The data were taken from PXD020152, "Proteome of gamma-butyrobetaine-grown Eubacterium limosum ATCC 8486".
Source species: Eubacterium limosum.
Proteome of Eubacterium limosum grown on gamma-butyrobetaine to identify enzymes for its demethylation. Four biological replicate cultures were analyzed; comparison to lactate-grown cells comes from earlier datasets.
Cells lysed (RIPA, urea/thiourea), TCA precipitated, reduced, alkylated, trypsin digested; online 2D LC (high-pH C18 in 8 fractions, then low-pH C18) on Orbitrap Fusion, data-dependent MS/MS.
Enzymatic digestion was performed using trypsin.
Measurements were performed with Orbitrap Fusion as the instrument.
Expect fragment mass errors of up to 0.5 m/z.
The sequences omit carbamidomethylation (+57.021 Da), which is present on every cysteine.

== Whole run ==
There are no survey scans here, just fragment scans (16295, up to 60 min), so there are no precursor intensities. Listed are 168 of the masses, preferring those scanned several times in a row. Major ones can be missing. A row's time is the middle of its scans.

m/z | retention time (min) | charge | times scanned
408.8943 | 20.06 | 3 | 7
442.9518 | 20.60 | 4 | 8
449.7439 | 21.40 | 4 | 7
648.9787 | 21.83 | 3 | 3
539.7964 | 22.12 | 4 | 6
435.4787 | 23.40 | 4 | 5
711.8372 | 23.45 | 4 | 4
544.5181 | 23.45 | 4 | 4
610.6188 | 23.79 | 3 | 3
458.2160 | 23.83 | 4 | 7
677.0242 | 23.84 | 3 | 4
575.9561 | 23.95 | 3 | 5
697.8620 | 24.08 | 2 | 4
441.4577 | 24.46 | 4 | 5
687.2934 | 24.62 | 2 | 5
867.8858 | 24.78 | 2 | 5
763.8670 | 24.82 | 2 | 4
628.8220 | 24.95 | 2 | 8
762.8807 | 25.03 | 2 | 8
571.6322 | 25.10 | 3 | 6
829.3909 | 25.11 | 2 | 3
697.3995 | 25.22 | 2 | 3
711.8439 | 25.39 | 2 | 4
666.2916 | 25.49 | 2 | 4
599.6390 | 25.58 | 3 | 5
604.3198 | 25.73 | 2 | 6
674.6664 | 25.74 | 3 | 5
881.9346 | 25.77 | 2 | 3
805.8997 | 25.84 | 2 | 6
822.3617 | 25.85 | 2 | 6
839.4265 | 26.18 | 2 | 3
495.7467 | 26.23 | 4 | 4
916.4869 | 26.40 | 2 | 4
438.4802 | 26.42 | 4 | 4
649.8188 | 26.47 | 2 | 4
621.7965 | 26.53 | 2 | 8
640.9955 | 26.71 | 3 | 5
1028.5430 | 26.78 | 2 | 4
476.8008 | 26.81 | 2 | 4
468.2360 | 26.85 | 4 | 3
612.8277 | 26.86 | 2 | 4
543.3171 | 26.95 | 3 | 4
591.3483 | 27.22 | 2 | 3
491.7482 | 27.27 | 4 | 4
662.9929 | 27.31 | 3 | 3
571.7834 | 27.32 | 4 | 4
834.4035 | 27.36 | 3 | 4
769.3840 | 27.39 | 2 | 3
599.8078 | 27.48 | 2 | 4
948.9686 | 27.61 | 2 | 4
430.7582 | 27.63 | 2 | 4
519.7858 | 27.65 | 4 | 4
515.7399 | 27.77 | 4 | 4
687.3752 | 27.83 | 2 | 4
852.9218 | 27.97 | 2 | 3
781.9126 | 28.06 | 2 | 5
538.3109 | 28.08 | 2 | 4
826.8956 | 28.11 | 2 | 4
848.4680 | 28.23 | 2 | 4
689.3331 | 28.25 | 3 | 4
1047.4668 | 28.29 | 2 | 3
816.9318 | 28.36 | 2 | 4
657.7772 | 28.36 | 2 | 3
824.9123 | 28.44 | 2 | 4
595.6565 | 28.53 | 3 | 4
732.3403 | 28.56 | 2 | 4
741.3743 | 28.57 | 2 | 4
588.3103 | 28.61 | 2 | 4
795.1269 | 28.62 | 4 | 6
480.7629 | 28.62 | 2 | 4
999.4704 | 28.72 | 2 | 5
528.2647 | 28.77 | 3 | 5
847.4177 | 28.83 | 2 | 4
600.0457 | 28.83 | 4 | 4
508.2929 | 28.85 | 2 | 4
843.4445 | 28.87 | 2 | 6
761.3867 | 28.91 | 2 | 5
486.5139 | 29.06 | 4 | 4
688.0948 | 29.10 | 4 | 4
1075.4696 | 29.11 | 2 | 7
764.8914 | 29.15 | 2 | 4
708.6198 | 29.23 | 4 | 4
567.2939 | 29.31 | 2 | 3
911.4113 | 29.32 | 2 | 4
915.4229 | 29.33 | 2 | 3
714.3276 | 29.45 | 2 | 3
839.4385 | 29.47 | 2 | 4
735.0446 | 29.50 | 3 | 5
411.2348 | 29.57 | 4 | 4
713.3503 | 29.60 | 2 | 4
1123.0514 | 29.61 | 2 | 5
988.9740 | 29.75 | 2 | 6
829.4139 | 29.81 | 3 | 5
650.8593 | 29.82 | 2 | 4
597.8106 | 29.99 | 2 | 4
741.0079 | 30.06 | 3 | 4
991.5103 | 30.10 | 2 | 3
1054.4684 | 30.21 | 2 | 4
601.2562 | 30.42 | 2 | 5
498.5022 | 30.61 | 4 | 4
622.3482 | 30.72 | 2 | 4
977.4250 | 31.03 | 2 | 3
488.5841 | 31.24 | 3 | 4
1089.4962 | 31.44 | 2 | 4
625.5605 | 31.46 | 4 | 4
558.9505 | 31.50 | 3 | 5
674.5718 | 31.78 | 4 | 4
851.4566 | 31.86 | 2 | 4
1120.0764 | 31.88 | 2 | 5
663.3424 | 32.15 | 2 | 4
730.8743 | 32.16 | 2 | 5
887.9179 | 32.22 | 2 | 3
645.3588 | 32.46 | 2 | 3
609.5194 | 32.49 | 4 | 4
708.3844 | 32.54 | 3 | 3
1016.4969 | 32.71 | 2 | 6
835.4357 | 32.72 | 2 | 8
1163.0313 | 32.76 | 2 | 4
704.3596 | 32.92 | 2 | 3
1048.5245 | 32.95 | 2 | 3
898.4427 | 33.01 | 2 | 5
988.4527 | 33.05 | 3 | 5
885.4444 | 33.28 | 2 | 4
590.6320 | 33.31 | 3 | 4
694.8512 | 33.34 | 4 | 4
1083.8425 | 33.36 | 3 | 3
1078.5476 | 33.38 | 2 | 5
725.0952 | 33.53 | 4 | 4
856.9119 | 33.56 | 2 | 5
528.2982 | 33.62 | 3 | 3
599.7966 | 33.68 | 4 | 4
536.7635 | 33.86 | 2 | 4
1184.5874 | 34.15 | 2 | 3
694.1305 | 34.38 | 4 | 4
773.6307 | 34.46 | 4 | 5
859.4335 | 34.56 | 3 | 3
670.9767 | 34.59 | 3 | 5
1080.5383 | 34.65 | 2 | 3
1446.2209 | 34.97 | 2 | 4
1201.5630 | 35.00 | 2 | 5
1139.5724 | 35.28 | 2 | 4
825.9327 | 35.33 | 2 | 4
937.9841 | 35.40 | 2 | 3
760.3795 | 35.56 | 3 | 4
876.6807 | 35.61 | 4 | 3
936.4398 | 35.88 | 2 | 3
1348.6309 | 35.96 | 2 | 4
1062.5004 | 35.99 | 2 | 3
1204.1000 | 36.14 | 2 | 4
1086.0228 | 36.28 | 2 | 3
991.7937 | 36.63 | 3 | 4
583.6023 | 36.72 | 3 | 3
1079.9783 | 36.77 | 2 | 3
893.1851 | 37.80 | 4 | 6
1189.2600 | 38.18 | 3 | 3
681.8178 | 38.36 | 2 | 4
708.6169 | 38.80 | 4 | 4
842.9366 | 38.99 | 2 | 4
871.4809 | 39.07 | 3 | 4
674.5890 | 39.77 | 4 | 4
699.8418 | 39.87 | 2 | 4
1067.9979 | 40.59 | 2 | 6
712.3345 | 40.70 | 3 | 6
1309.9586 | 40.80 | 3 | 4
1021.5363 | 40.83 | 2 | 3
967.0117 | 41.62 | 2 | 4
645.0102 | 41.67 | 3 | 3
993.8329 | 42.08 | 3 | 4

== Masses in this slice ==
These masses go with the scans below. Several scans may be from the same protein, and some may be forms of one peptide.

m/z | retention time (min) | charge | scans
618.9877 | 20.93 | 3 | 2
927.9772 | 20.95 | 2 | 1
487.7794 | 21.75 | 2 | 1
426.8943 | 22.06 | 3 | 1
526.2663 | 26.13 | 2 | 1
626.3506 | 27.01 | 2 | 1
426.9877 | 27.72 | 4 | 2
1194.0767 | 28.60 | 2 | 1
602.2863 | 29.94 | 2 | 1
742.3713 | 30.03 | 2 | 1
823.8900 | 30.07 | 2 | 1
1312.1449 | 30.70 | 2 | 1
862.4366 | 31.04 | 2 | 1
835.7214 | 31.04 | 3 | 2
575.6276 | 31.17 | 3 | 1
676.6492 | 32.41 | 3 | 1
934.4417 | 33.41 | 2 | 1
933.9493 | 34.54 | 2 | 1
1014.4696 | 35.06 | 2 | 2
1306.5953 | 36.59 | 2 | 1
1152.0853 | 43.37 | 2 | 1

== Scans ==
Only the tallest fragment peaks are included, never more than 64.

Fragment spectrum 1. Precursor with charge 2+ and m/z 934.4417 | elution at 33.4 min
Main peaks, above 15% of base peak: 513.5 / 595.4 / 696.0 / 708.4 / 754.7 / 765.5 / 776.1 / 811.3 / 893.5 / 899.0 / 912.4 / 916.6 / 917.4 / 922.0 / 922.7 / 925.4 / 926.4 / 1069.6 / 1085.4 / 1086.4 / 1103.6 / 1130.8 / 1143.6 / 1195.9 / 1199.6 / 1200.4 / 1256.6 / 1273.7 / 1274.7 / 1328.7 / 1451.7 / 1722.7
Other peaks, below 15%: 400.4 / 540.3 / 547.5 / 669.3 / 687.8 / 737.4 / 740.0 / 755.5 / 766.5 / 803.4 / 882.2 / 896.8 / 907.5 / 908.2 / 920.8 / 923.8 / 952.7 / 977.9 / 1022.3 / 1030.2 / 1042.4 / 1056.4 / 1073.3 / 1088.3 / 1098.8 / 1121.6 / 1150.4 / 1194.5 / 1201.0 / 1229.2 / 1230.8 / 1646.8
Possible identities:
1) DFNYETGLYGIN(deam)AYVK | 0.75
Protein: MurNAc-LAA domain-containing protein (B2M23_07270, A0AAC9W2P0), if the peptide is right
Explained peaks: 540.3 is b4, 595.4 is y5, 669.3 is b5, 708.4 is y6, 765.5 is y7, 766.5 is y7 isotope, 803.4 is y14^2, 912.4 is a8, 925.4 is parent-H2O^2, 1086.4 is b9-NH3, 1103.6 is b9, 1143.6 is b10-NH3, 1199.6 is y11, 1200.4 is y11 isotope, 1256.6 is b11-NH3, 1273.7 is b11, 1274.7 is b11 isotope, 1328.7 is y12

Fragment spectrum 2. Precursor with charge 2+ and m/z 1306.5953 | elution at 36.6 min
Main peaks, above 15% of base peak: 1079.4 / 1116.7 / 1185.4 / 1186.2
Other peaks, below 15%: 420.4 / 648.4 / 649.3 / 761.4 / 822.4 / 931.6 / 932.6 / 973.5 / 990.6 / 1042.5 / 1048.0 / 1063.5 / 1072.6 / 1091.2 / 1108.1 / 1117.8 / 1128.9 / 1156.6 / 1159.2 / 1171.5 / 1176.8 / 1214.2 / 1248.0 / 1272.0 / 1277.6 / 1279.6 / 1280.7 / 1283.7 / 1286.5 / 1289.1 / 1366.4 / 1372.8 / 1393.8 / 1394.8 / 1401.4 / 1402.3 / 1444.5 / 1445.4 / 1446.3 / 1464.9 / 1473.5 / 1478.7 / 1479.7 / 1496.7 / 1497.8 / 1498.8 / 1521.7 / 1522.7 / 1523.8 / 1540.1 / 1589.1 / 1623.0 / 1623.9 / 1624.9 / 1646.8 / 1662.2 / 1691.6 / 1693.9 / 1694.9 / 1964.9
Possible identities:
1) ENPN(deam)GYGWATGANYGQGIIDIMNR | 0.95
Protein: MurNAc-LAA domain-containing protein (B2M23_07270, A0AAC9W2P0)
Explained peaks: 420.4 is y3, 931.6 is y8, 932.6 is y8 isotope, 973.5 is b9-NH3, 990.6 is b9, 1042.5 is y9-NH3, 1063.5 is a10, 1079.4 is y20^2, 1116.7 is y10, 1117.8 is y10 isotope, 1185.4 is y22^2, 1279.6 is y11, 1393.8 is y12, 1464.9 is y13, 1478.7 is b14-H2O, 1479.7 is b14-NH3, 1496.7 is b14, 1521.7 is y14, 1522.7 is y14 isotope, 1623.0 is y15, 1623.9 is y15 isotope, 1693.9 is y16, 1694.9 is y16 isotope, 1964.9 is b19

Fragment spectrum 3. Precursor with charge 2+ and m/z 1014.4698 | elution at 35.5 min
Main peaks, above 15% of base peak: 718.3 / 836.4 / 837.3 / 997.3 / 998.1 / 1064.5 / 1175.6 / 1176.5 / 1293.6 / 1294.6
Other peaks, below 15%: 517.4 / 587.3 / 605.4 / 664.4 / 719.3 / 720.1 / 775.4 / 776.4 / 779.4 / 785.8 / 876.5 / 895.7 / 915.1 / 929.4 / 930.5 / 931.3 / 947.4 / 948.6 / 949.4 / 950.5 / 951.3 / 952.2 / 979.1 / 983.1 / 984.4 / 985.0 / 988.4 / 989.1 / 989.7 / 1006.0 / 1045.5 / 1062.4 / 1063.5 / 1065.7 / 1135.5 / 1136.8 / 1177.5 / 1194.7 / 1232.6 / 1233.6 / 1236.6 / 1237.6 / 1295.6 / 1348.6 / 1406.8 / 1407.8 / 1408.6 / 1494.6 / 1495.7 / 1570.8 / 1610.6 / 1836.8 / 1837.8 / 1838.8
Possible identities:
1) QADGSYLGTADIGDFDNIR | 0.99
Protein: MurNAc-LAA domain-containing protein (B2M23_07270, A0AAC9W2P0)
Explained peaks: 517.4 is y4, 664.4 is y5, 718.3 is b7-NH3, 719.3 is b7-NH3 isotope, 775.4 is b8-NH3, 779.4 is y6, 836.4 is y7, 876.5 is b9-NH3, 915.1 is y17^2, 947.4 is b10-NH3, 1062.4 is b11-NH3, 1063.5 is b11-NH3 isotope, 1064.5 is y9, 1065.7 is y9 isotope, 1135.5 is y10, 1175.6 is b12-NH3, 1176.5 is b12-NH3 isotope, 1232.6 is b13-NH3, 1233.6 is b13-NH3 isotope, 1236.6 is y11, 1237.6 is y11 isotope, 1293.6 is y12, 1294.6 is y12 isotope, 1406.8 is y13, 1407.8 is y13 isotope, 1494.6 is b15-NH3, 1495.7 is b15-NH3 isotope, 1836.8 is b18-NH3

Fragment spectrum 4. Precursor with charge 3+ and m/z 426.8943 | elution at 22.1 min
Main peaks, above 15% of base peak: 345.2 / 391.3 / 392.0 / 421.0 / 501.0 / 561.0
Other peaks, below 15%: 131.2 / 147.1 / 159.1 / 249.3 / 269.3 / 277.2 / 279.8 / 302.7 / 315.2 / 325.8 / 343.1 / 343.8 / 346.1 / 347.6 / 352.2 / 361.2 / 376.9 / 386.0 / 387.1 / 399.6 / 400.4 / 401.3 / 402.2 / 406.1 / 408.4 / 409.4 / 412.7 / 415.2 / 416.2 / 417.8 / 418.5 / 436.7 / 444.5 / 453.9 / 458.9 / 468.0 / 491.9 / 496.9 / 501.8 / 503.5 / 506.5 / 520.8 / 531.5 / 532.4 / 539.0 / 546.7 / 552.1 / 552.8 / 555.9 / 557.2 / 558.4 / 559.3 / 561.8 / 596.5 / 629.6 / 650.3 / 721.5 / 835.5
Possible identities:
1) SADKFTANVPTK | 0.99
Protein: MurNAc-LAA domain-containing protein (B2M23_07270, A0AAC9W2P0)
Explained peaks: 131.2 is a2, 147.1 is y1, 159.1 is b2, 315.2 is y6^2, 345.2 is y3, 392.0 is y11-H2O^3, 409.4 is b8-H2O^2, 421.0 is parent-H2O^3, 558.4 is y5, 559.3 is y5 isotope, 561.0 is y10^2, 596.5 is y11^2, 650.3 is b6, 721.5 is b7, 835.5 is b8

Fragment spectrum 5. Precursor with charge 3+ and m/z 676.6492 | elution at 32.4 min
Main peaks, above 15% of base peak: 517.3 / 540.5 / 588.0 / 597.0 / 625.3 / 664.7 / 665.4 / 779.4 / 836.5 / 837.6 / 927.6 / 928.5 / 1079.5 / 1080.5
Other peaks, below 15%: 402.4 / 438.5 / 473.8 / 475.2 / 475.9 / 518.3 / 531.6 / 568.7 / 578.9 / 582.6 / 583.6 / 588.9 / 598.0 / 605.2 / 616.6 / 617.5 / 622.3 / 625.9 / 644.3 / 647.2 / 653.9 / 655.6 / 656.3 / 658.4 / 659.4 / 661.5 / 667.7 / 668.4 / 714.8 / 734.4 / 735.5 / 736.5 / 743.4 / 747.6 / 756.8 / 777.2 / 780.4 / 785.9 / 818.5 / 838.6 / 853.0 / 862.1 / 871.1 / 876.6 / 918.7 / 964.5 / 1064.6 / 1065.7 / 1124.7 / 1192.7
Same neutral mass as scan 3, at another charge, but 3 min earlier. Recurring here: scan 3's y4, y6, y7 and y9.
Possible identities:
1) QADGSYLGTADIGDFDNIR | 0.99
Protein: MurNAc-LAA domain-containing protein (B2M23_07270, A0AAC9W2P0)
Explained peaks: 402.4 is y3, 473.8 is b10-H2O^2, 517.3 is y4, 518.3 is y4 isotope, 540.5 is b11^2, 588.0 is b12-H2O^2, 597.0 is b12^2, 616.6 is b13-H2O^2, 622.3 is b6, 625.3 is b13^2, 735.5 is b7, 756.8 is b15^2, 779.4 is y6, 780.4 is y6 isotope, 836.5 is y7, 837.6 is y7 isotope, 862.1 is b17-H2O^2, 871.1 is b17^2, 927.6 is b18^2, 964.5 is b10, 1064.6 is y9, 1079.5 is b11, 1080.5 is b11 isotope, 1192.7 is b12

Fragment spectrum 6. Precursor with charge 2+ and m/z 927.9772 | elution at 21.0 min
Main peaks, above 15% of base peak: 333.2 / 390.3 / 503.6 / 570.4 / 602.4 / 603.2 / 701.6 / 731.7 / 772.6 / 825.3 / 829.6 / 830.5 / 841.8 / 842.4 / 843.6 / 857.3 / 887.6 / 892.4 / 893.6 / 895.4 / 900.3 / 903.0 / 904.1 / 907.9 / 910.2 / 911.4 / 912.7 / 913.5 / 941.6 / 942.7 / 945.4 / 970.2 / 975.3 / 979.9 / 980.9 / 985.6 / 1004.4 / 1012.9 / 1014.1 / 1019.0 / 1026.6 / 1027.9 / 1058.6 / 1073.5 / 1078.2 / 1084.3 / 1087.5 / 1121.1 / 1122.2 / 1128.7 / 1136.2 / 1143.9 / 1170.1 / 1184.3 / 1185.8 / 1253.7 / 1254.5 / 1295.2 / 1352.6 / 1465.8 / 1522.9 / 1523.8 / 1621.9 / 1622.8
Possible identities:
1) DAYSEFEALGAVVIGVSK | 0.99
Protein: thioredoxin-dependent peroxiredoxin (bcp, A0AAC9QU84)
Explained peaks: 333.2 is y3, 390.3 is y4, 503.6 is y5, 602.4 is y6, 701.6 is y7, 772.6 is y8, 829.6 is y9, 830.5 is y9 isotope, 842.4 is b7, 895.4 is b8-H2O, 913.5 is b8, 942.7 is y10, 1026.6 is b9, 1253.7 is b12, 1254.5 is b12 isotope, 1465.8 is b14, 1522.9 is b15, 1523.8 is b15 isotope, 1621.9 is b16, 1622.8 is b16 isotope

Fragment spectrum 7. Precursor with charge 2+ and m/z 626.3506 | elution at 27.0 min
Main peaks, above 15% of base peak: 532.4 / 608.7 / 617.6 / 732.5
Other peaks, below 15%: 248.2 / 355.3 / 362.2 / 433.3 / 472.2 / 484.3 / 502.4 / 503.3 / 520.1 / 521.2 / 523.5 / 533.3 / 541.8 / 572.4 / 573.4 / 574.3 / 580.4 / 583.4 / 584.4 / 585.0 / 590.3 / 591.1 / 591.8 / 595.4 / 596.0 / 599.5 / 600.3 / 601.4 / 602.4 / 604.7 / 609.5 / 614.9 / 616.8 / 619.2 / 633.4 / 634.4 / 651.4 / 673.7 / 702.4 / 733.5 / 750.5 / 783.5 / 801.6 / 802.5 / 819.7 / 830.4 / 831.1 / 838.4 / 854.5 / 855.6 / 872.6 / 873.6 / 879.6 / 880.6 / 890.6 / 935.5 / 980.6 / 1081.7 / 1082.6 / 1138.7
Possible identities:
1) LGTTFVTVANTK | 0.99
Protein: MurNAc-LAA domain-containing protein (B2M23_07270, A0AAC9W2P0)
Explained peaks: 355.3 is b4-H2O, 362.2 is y3, 433.3 is y4, 502.4 is b5-H2O, 503.3 is b5-H2O isotope, 520.1 is b5, 521.2 is b5 isotope, 532.4 is y5, 533.3 is y5 isotope, 601.4 is b6-H2O, 617.6 is parent-H2O^2, 619.2 is b6, 633.4 is y6, 634.4 is y6 isotope, 702.4 is b7-H2O, 732.5 is y7, 733.5 is y7 isotope, 801.6 is b8-H2O, 802.5 is b8-H2O isotope, 819.7 is b8, 872.6 is b9-H2O, 873.6 is b9-H2O isotope, 879.6 is y8, 880.6 is y8 isotope, 890.6 is b9, 980.6 is y9

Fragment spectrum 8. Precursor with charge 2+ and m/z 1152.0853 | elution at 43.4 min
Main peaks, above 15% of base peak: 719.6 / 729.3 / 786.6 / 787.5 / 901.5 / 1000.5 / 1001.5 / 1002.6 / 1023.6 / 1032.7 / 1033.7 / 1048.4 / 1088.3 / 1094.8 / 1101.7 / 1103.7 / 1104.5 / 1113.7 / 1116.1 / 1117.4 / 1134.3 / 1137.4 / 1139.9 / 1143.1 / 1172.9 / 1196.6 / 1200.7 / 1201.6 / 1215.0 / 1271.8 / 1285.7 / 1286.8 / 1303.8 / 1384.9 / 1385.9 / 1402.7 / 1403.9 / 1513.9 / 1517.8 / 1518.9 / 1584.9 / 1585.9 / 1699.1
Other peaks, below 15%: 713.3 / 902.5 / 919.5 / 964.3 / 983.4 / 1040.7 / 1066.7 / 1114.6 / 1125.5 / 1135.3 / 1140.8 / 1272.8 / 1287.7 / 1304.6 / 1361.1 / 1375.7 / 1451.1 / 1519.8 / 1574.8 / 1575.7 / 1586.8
Possible identities: no reliable match

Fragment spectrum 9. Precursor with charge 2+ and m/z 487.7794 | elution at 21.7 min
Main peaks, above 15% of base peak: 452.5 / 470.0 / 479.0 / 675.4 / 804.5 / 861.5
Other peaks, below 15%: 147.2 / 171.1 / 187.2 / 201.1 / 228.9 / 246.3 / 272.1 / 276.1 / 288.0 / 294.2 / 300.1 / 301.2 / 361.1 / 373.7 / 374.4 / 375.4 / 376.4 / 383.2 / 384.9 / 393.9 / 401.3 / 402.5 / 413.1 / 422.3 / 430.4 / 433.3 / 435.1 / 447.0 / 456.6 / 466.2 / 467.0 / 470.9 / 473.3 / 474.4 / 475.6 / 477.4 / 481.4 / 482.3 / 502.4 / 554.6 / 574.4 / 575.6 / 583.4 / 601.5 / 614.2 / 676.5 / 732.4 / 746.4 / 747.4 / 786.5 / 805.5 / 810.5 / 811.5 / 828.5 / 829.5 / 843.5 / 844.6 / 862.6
Possible identities:
1) IGETTVQVK | 0.99
Protein: MurNAc-LAA domain-containing protein (B2M23_07270, A0AAC9W2P0)
Explained peaks: 147.2 is y1, 171.1 is b2, 246.3 is y2, 272.1 is a3, 300.1 is b3, 374.4 is y3, 383.2 is b4-H2O, 401.3 is b4, 473.3 is y4, 474.4 is y4 isotope, 479.0 is parent-H2O^2, 502.4 is b5, 574.4 is y5, 583.4 is b6-H2O, 675.4 is y6, 676.5 is y6 isotope, 786.5 is y7-H2O, 804.5 is y7, 805.5 is y7 isotope, 810.5 is b8-H2O, 828.5 is b8, 829.5 is b8 isotope, 843.5 is y8-H2O, 861.5 is y8, 862.6 is y8 isotope

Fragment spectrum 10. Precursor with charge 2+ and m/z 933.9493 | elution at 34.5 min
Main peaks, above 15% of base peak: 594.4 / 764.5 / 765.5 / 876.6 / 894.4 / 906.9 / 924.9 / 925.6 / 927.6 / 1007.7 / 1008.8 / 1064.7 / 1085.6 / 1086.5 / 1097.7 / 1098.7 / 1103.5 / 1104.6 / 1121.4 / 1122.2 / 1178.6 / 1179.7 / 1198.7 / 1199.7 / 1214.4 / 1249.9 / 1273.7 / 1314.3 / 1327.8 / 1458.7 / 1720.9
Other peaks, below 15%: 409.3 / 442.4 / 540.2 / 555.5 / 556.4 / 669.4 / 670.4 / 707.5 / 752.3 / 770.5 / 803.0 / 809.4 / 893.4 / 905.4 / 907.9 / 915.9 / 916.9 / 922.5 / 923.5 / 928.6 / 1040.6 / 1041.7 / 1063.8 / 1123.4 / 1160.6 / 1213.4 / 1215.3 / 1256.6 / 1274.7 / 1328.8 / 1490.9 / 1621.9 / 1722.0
Possible identities:
1) DFNYETGLYGINAYVK | 0.99
Protein: MurNAc-LAA domain-containing protein (B2M23_07270, A0AAC9W2P0)
Explained peaks: 409.3 is y3, 540.2 is b4, 594.4 is y5, 669.4 is b5, 670.4 is b5 isotope, 707.5 is y6, 752.3 is b6-H2O, 764.5 is y7, 765.5 is y7 isotope, 770.5 is b6, 803.0 is y14^2, 809.4 is b7-H2O, 876.6 is y15^2, 922.5 is b8-H2O, 924.9 is parent-H2O^2, 927.6 is y8, 928.6 is y8 isotope, 1040.6 is y9, 1041.7 is y9 isotope, 1085.6 is b9-H2O, 1086.5 is b9-NH3, 1097.7 is y10, 1098.7 is y10 isotope, 1103.5 is b9, 1104.6 is b9 isotope, 1160.6 is b10, 1198.7 is y11, 1199.7 is y11 isotope, 1256.6 is b11-NH3, 1273.7 is b11, 1274.7 is b11 isotope, 1327.8 is y12, 1328.8 is y12 isotope, 1458.7 is b13, 1490.9 is y13, 1621.9 is b14, 1720.9 is b15, 1722.0 is b15 isotope

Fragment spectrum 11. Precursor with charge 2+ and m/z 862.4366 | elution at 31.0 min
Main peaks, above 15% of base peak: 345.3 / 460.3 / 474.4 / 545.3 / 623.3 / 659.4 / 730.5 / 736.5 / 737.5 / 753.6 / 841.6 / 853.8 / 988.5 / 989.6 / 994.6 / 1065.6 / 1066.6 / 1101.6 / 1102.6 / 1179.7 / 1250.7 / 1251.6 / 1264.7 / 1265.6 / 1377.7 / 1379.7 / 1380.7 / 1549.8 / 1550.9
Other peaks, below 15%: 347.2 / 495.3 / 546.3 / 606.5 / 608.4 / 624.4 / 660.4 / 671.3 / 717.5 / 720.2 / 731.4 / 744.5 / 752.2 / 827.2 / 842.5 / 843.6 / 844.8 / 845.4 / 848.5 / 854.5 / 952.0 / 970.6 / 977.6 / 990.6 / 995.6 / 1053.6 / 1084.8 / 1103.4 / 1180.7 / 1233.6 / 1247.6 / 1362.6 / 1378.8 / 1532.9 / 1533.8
Possible identities:
1) FAQLYIEEANAEGIR | 0.99
Protein: MurNAc-LAA domain-containing protein (B2M23_07270, A0AAC9W2P0)
Explained peaks: 345.3 is y3, 347.2 is b3, 460.3 is b4, 474.4 is y4, 545.3 is y5, 546.3 is y5 isotope, 606.5 is b5-NH3, 623.3 is b5, 624.4 is b5 isotope, 659.4 is y6, 660.4 is y6 isotope, 730.5 is y7, 731.4 is y7 isotope, 736.5 is b6, 737.5 is b6 isotope, 744.5 is y13-H2O^2, 753.6 is y13^2, 848.5 is b7-NH3, 853.8 is parent-H2O^2, 970.6 is y9-H2O, 977.6 is b8-NH3, 988.5 is y9, 989.6 is y9 isotope, 994.6 is b8, 995.6 is b8 isotope, 1065.6 is b9, 1066.6 is b9 isotope, 1101.6 is y10, 1102.6 is y10 isotope, 1179.7 is b10, 1180.7 is b10 isotope, 1233.6 is b11-NH3, 1247.6 is y11-NH3, 1250.7 is b11, 1251.6 is b11 isotope, 1264.7 is y11, 1265.6 is y11 isotope, 1362.6 is b12-NH3, 1377.7 is y12, 1378.8 is y12 isotope, 1379.7 is b12, 1380.7 is b12 isotope, 1549.8 is b14, 1550.9 is b14 isotope

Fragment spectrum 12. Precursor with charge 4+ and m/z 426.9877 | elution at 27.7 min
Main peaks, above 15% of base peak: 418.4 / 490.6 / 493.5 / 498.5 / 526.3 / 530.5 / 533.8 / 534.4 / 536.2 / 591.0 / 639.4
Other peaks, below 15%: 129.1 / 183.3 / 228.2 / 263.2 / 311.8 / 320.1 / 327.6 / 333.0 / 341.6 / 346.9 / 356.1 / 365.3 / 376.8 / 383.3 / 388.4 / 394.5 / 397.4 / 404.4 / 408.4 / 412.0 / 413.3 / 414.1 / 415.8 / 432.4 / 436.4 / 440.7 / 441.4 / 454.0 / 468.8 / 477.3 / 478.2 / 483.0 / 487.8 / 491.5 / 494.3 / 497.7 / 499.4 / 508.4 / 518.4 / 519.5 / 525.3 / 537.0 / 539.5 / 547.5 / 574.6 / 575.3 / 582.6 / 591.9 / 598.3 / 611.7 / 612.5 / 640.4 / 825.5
Possible identities:
1) VKPAENADQILEHLK | 0.99
Protein: thioredoxin-dependent peroxiredoxin (bcp, A0AAC9QU84)
Explained peaks: 129.1 is y1-H2O, 228.2 is b2, 320.1 is b6^2 or y5^2, 376.8 is y6^2, 394.5 is y10^3, 397.4 is y3, 413.3 is b8^2, 477.3 is b9^2, 493.5 is y13^3, 498.5 is y8^2, 525.3 is b5, 526.3 is y4, 533.8 is y9^2 or b10^2, 536.2 is y14^3, 591.0 is y10^2, 639.4 is y5 or b6, 825.5 is b8

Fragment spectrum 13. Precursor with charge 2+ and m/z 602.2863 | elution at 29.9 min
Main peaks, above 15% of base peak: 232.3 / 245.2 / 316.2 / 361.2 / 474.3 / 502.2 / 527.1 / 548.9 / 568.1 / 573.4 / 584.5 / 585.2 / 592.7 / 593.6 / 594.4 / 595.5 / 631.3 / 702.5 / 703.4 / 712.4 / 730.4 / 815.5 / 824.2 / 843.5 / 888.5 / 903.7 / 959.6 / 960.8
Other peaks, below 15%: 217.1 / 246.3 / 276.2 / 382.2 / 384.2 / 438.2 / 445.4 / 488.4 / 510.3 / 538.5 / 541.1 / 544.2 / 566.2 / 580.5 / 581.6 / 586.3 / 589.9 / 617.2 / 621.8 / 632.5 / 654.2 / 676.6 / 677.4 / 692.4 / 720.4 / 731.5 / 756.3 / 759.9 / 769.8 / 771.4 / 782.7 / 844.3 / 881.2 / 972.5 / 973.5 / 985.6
Possible identities:
1) DEAWEVIEGR | 0.99
Protein: Probable GTP-binding protein EngB (engB, A0AAC9QU64)
Explained peaks: 217.1 is a2, 232.3 is y2, 245.2 is b2, 316.2 is b3, 361.2 is y3, 474.3 is y4, 502.2 is b4, 573.4 is y5, 593.6 is parent-H2O^2, 631.3 is b5, 632.5 is b5 isotope, 702.5 is y6, 712.4 is b6-H2O, 730.4 is b6, 815.5 is a7, 843.5 is b7, 888.5 is y7, 959.6 is y8, 960.8 is y8 isotope, 972.5 is b8

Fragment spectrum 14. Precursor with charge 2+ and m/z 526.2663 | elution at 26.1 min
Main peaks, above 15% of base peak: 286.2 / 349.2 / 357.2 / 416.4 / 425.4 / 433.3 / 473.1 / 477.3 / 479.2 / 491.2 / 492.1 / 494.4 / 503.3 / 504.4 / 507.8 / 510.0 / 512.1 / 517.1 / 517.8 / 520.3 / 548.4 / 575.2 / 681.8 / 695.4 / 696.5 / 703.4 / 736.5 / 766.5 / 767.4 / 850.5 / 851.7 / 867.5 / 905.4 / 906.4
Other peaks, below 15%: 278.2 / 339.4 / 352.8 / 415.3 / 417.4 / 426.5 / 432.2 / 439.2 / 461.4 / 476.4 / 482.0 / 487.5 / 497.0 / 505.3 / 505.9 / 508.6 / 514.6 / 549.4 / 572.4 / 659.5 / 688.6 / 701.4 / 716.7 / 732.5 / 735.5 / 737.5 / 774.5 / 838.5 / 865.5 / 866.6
Possible identities:
1) ADVAFAQAMK | 0.99
Protein: MurNAc-LAA domain-containing protein (B2M23_07270, A0AAC9W2P0)
Explained peaks: 278.2 is y2, 286.2 is b3, 349.2 is y3, 357.2 is b4, 433.3 is y8^2, 477.3 is y4, 504.4 is b5, 505.3 is b5 isotope, 517.1 is parent-H2O^2, 548.4 is y5, 549.4 is y5 isotope, 695.4 is y6, 696.5 is y6 isotope, 703.4 is b7, 766.5 is y7, 767.4 is y7 isotope, 774.5 is b8, 865.5 is y8, 905.4 is b9, 906.4 is b9 isotope

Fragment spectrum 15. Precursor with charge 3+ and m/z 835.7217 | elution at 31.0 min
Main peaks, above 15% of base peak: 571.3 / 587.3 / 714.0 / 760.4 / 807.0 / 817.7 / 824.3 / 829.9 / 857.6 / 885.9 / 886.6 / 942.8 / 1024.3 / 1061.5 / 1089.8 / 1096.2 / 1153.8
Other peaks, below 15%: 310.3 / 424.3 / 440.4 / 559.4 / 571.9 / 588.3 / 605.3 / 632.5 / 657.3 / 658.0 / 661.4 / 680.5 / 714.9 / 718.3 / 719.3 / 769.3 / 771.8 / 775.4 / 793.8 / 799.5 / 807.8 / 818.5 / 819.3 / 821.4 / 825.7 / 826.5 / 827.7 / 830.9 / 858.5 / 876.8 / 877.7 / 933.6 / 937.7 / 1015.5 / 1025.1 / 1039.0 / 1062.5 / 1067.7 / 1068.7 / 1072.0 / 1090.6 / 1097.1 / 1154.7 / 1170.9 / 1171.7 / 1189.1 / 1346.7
Possible identities:
1) QADGSYLGTADIGDFDNIRGEYK | 0.99
Protein: MurNAc-LAA domain-containing protein (B2M23_07270, A0AAC9W2P0)
Explained peaks: 310.3 is y2, 440.4 is y7^2, 571.3 is y9^2, 605.3 is b6-NH3, 657.3 is y11^2, 714.0 is y12^2, 718.3 is b7-NH3, 719.3 is b7-NH3 isotope, 775.4 is b8-NH3, 807.0 is y14^2, 829.9 is parent-H2O^3, 857.6 is y15^2, 885.9 is y16^2, 933.6 is y17-H2O^2, 942.8 is y17^2, 1024.3 is y18^2, 1061.5 is b11-H2O, 1062.5 is b11-H2O isotope, 1067.7 is y19^2, 1089.8 is b21-H2O^2, 1096.2 is y20^2, 1153.8 is y21^2, 1189.1 is y22^2

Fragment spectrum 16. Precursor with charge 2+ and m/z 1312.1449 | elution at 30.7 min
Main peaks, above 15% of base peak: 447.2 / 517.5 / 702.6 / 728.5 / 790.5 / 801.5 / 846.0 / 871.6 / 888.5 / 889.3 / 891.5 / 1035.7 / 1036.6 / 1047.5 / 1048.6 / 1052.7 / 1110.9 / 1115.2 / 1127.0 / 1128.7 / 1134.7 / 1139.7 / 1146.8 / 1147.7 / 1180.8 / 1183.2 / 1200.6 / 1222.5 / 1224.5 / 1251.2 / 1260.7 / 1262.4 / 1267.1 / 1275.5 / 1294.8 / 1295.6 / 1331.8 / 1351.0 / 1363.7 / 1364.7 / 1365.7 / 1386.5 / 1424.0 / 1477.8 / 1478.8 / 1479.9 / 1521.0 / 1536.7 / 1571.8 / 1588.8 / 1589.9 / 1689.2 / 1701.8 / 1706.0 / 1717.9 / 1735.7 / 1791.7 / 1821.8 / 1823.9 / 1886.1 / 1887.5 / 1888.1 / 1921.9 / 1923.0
Possible identities:
1) ASGIVTSESSQVNNN(deam)VFSVNAEQLK | 0.45
2) ASGIVTSESSQVNN(deam)NVFSVNAEQLK | 0.40
Too few site-determining ions to place the modification firmly.
Protein: MurNAc-LAA domain-containing protein (B2M23_07270, A0AAC9W2P0)
Explained peaks (top candidate): 517.5 is y4, 801.5 is y7, 888.5 is y8, 889.3 is y8 isotope, 891.5 is a10, 1035.7 is y9, 1036.6 is y9 isotope, 1047.5 is b11, 1134.7 is y10, 1260.7 is b13, 1363.7 is y12, 1477.8 is y13, 1478.8 is y13 isotope, 1571.8 is b16-NH3, 1588.8 is b16, 1589.9 is b16 isotope, 1735.7 is b17, 1921.9 is b19, 1923.0 is b19 isotope

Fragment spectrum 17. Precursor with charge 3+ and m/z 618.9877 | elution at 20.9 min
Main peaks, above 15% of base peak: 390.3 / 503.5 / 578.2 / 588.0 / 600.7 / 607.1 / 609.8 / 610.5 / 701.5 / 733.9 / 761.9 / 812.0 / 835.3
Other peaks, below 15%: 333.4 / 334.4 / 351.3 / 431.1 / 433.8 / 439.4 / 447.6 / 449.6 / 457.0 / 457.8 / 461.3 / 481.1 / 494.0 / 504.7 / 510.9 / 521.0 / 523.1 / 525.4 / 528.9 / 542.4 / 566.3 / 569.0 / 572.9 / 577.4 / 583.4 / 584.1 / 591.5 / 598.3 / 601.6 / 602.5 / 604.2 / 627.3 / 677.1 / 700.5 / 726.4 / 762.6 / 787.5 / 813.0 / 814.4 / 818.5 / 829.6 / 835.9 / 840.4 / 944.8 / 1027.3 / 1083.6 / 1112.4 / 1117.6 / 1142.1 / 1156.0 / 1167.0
Same neutral mass as scan 6, in a different charge state and at about the same time. Shared peaks include scan 6's y3, y4, y5, y6, y7 and y9.
Possible identities:
1) DAYSEFEALGAVVIGVSK | 0.99
Protein: thioredoxin-dependent peroxiredoxin (bcp, A0AAC9QU84)
Explained peaks: 333.4 is y3, 351.3 is y7^2, 390.3 is y4, 503.5 is y5, 504.7 is y5 isotope, 542.4 is b10^2, 566.3 is b5, 569.0 is b11-H2O^2, 578.2 is b11^2, 602.5 is y6, 677.1 is b13^2, 701.5 is y7, 761.9 is b15^2, 829.6 is y9, 835.3 is y16^2, 1083.6 is b10

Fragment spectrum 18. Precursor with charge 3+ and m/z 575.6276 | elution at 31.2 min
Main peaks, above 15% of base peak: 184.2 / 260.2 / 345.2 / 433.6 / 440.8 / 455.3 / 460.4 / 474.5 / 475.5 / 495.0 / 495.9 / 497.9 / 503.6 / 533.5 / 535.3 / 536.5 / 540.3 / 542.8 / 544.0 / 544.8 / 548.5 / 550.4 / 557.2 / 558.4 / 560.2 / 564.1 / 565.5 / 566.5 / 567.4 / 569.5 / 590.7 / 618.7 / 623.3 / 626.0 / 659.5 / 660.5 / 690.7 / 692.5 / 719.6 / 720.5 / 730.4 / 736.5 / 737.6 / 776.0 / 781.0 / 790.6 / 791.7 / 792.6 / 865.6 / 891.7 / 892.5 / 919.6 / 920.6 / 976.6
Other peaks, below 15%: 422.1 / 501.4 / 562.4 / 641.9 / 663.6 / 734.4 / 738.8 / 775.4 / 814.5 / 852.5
Possible identities:
1) FAQLYIEEANAEGIR with an M+1 precursor | 0.99
Protein: MurNAc-LAA domain-containing protein (B2M23_07270, A0AAC9W2P0)
Explained peaks: 345.2 is y3, 433.6 is b7^2, 460.4 is b4, 474.5 is y4, 495.0 is y9^2, 497.9 is b8^2, 533.5 is b9^2, 569.5 is parent-H2O^3, 590.7 is b10^2, 623.3 is b5, 626.0 is b11^2, 659.5 is y6, 660.5 is y6 isotope, 690.7 is b12^2, 730.4 is y7, 736.5 is b6, 737.6 is b6 isotope, 775.4 is b14^2, 865.6 is b7

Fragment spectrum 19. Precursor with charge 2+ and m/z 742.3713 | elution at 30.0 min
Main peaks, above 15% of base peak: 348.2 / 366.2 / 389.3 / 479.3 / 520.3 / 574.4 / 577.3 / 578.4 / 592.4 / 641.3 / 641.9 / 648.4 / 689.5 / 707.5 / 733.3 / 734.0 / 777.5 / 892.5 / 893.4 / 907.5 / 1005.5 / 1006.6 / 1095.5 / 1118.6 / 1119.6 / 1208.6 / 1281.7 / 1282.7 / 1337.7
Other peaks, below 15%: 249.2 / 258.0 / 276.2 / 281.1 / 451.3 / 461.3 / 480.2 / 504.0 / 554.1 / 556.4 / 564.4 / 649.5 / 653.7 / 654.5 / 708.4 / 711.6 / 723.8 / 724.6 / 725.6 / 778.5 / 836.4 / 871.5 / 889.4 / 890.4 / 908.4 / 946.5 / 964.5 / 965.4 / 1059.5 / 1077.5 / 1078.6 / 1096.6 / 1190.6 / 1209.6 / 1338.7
Possible identities:
1) TTYIIDEAGMIEK | 0.99
Protein: thioredoxin-dependent peroxiredoxin (bcp, A0AAC9QU84)
Explained peaks: 276.2 is y2, 348.2 is b3-H2O, 366.2 is b3, 389.3 is y3, 451.3 is a4, 461.3 is b4-H2O, 479.3 is b4, 480.2 is b4 isotope, 520.3 is y4, 564.4 is a5, 574.4 is b5-H2O, 577.3 is y5, 578.4 is y5 isotope, 592.4 is b5, 641.3 is y11^2, 648.4 is y6, 649.5 is y6 isotope, 707.5 is b6, 708.4 is b6 isotope, 733.3 is parent-H2O^2, 777.5 is y7, 778.5 is y7 isotope, 836.4 is b7, 889.4 is b8-H2O, 890.4 is b8-H2O isotope, 892.5 is y8, 893.4 is y8 isotope, 907.5 is b8, 908.4 is b8 isotope, 946.5 is b9-H2O, 964.5 is b9, 965.4 is b9 isotope, 1005.5 is y9, 1006.6 is y9 isotope, 1077.5 is b10-H2O, 1078.6 is b10-H2O isotope, 1095.5 is b10, 1096.6 is b10 isotope, 1118.6 is y10, 1119.6 is y10 isotope, 1190.6 is b11-H2O, 1208.6 is b11, 1209.6 is b11 isotope, 1281.7 is y11, 1282.7 is y11 isotope, 1337.7 is b12, 1338.7 is b12 isotope

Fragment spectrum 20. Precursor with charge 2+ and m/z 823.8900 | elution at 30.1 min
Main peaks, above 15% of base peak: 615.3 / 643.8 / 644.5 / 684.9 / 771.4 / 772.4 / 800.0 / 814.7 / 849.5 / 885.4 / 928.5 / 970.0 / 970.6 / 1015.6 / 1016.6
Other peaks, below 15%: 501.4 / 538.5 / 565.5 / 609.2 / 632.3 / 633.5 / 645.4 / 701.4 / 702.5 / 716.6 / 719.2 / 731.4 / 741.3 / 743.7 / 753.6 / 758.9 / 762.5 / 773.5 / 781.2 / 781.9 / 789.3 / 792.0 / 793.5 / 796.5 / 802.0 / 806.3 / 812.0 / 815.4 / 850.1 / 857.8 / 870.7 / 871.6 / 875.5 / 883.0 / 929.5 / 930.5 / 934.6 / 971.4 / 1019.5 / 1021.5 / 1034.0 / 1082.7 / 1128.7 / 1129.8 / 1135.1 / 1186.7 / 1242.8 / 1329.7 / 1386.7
Possible identities:
1) MEGSNISGVSFEVYK | 0.99
Protein: MurNAc-LAA domain-containing protein (B2M23_07270, A0AAC9W2P0)
Explained peaks: 538.5 is y4, 615.3 is b6-NH3, 632.3 is b6, 684.9 is y13-H2O^2, 701.4 is b7-H2O, 719.2 is b7, 772.4 is y6, 773.5 is y6 isotope, 871.6 is y7, 875.5 is b9, 928.5 is y8, 929.5 is y8 isotope, 1015.6 is y9, 1016.6 is y9 isotope, 1128.7 is y10, 1129.8 is y10 isotope, 1242.8 is y11, 1329.7 is y12, 1386.7 is y13

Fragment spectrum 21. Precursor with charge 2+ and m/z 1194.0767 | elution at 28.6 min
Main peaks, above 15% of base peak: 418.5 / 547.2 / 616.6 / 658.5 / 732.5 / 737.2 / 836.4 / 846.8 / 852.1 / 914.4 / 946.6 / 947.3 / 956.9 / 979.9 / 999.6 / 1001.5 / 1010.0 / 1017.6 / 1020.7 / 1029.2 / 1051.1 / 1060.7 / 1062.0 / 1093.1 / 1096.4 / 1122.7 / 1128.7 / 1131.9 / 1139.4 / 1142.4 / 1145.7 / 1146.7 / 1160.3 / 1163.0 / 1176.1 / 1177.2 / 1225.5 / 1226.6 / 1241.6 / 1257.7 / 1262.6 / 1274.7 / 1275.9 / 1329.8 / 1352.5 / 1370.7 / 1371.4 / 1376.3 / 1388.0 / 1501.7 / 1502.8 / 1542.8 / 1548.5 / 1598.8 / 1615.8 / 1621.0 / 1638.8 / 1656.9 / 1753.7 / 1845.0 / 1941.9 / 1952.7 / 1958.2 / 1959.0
Possible identities:
1) DSGAVNNNNNIQEATLNAELASK | 0.99
Protein: MurNAc-LAA domain-containing protein (B2M23_07270, A0AAC9W2P0)
Explained peaks: 418.5 is y4, 547.2 is y5, 658.5 is b7, 732.5 is y7, 946.6 is y9, 979.9 is y18^2, 999.6 is y10-H2O, 1017.6 is y10, 1029.2 is y19^2, 1093.1 is y21^2, 1146.7 is y11, 1241.6 is b12, 1257.7 is y12-NH3, 1274.7 is y12, 1275.9 is y12 isotope, 1352.5 is b13-H2O, 1370.7 is b13, 1388.0 is y13, 1501.7 is y14, 1502.8 is y14 isotope, 1542.8 is b15, 1598.8 is y15-NH3, 1615.8 is y15, 1941.9 is a19, 1958.2 is y18

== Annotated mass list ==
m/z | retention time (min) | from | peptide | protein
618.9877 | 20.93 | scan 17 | DAYSEFEALGAVVIGVSK | bcp
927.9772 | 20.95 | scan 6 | DAYSEFEALGAVVIGVSK | bcp
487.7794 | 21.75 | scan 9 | IGETTVQVK | MurNAc-LAA domain-containing protein (A0AAC9W2P0)
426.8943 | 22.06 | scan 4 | SADKFTANVPTK | MurNAc-LAA domain-containing protein (A0AAC9W2P0)
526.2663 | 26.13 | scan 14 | ADVAFAQAMK | MurNAc-LAA domain-containing protein (A0AAC9W2P0)
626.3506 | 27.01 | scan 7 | LGTTFVTVANTK | MurNAc-LAA domain-containing protein (A0AAC9W2P0)
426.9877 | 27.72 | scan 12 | VKPAENADQILEHLK | bcp
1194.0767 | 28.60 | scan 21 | DSGAVNNNNNIQEATLNAELASK | MurNAc-LAA domain-containing protein (A0AAC9W2P0)
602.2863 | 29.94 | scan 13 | DEAWEVIEGR | engB
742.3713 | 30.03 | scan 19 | TTYIIDEAGMIEK | bcp
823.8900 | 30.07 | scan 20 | MEGSNISGVSFEVYK | MurNAc-LAA domain-containing protein (A0AAC9W2P0)
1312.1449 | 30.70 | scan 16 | ASGIVTSESSQVNNN(deam)VFSVNAEQLK (site uncertain) | MurNAc-LAA domain-containing protein (A0AAC9W2P0)
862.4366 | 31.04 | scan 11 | FAQLYIEEANAEGIR | MurNAc-LAA domain-containing protein (A0AAC9W2P0)
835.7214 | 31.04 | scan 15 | QADGSYLGTADIGDFDNIRGEYK | MurNAc-LAA domain-containing protein (A0AAC9W2P0)
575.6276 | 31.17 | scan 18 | FAQLYIEEANAEGIR with an M+1 precursor | MurNAc-LAA domain-containing protein (A0AAC9W2P0)
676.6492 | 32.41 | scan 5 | QADGSYLGTADIGDFDNIR | MurNAc-LAA domain-containing protein (A0AAC9W2P0)
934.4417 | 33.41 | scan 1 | DFNYETGLYGIN(deam)AYVK (uncertain) | MurNAc-LAA domain-containing protein (A0AAC9W2P0), if the peptide is right
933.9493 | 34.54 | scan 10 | DFNYETGLYGINAYVK | MurNAc-LAA domain-containing protein (A0AAC9W2P0)
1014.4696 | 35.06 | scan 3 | QADGSYLGTADIGDFDNIR | MurNAc-LAA domain-containing protein (A0AAC9W2P0)
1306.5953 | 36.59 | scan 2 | ENPN(deam)GYGWATGANYGQGIIDIMNR | MurNAc-LAA domain-containing protein (A0AAC9W2P0)
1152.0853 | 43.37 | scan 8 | unassigned | -

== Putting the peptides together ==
- Scans 2, 3, 4, 5, 7, 9, 10, 11, 14, 15, 16, 18, 20 and 21: 12 peptides of MurNAc-LAA domain-containing protein (B2M23_07270, A0AAC9W2P0). These scans cover residues 50-72, 266-305, 318-345, 354-365, 416-438, 453-461, 811-835 and 926-949 of its 951 residues. Scan 1 may belong here too.
- Scans 6, 12, 17 and 19: 3 peptides of thioredoxin-dependent peroxiredoxin (bcp, A0AAC9QU84). These scans cover residues 53-70, 120-132 and 137-151 of its 154 residues.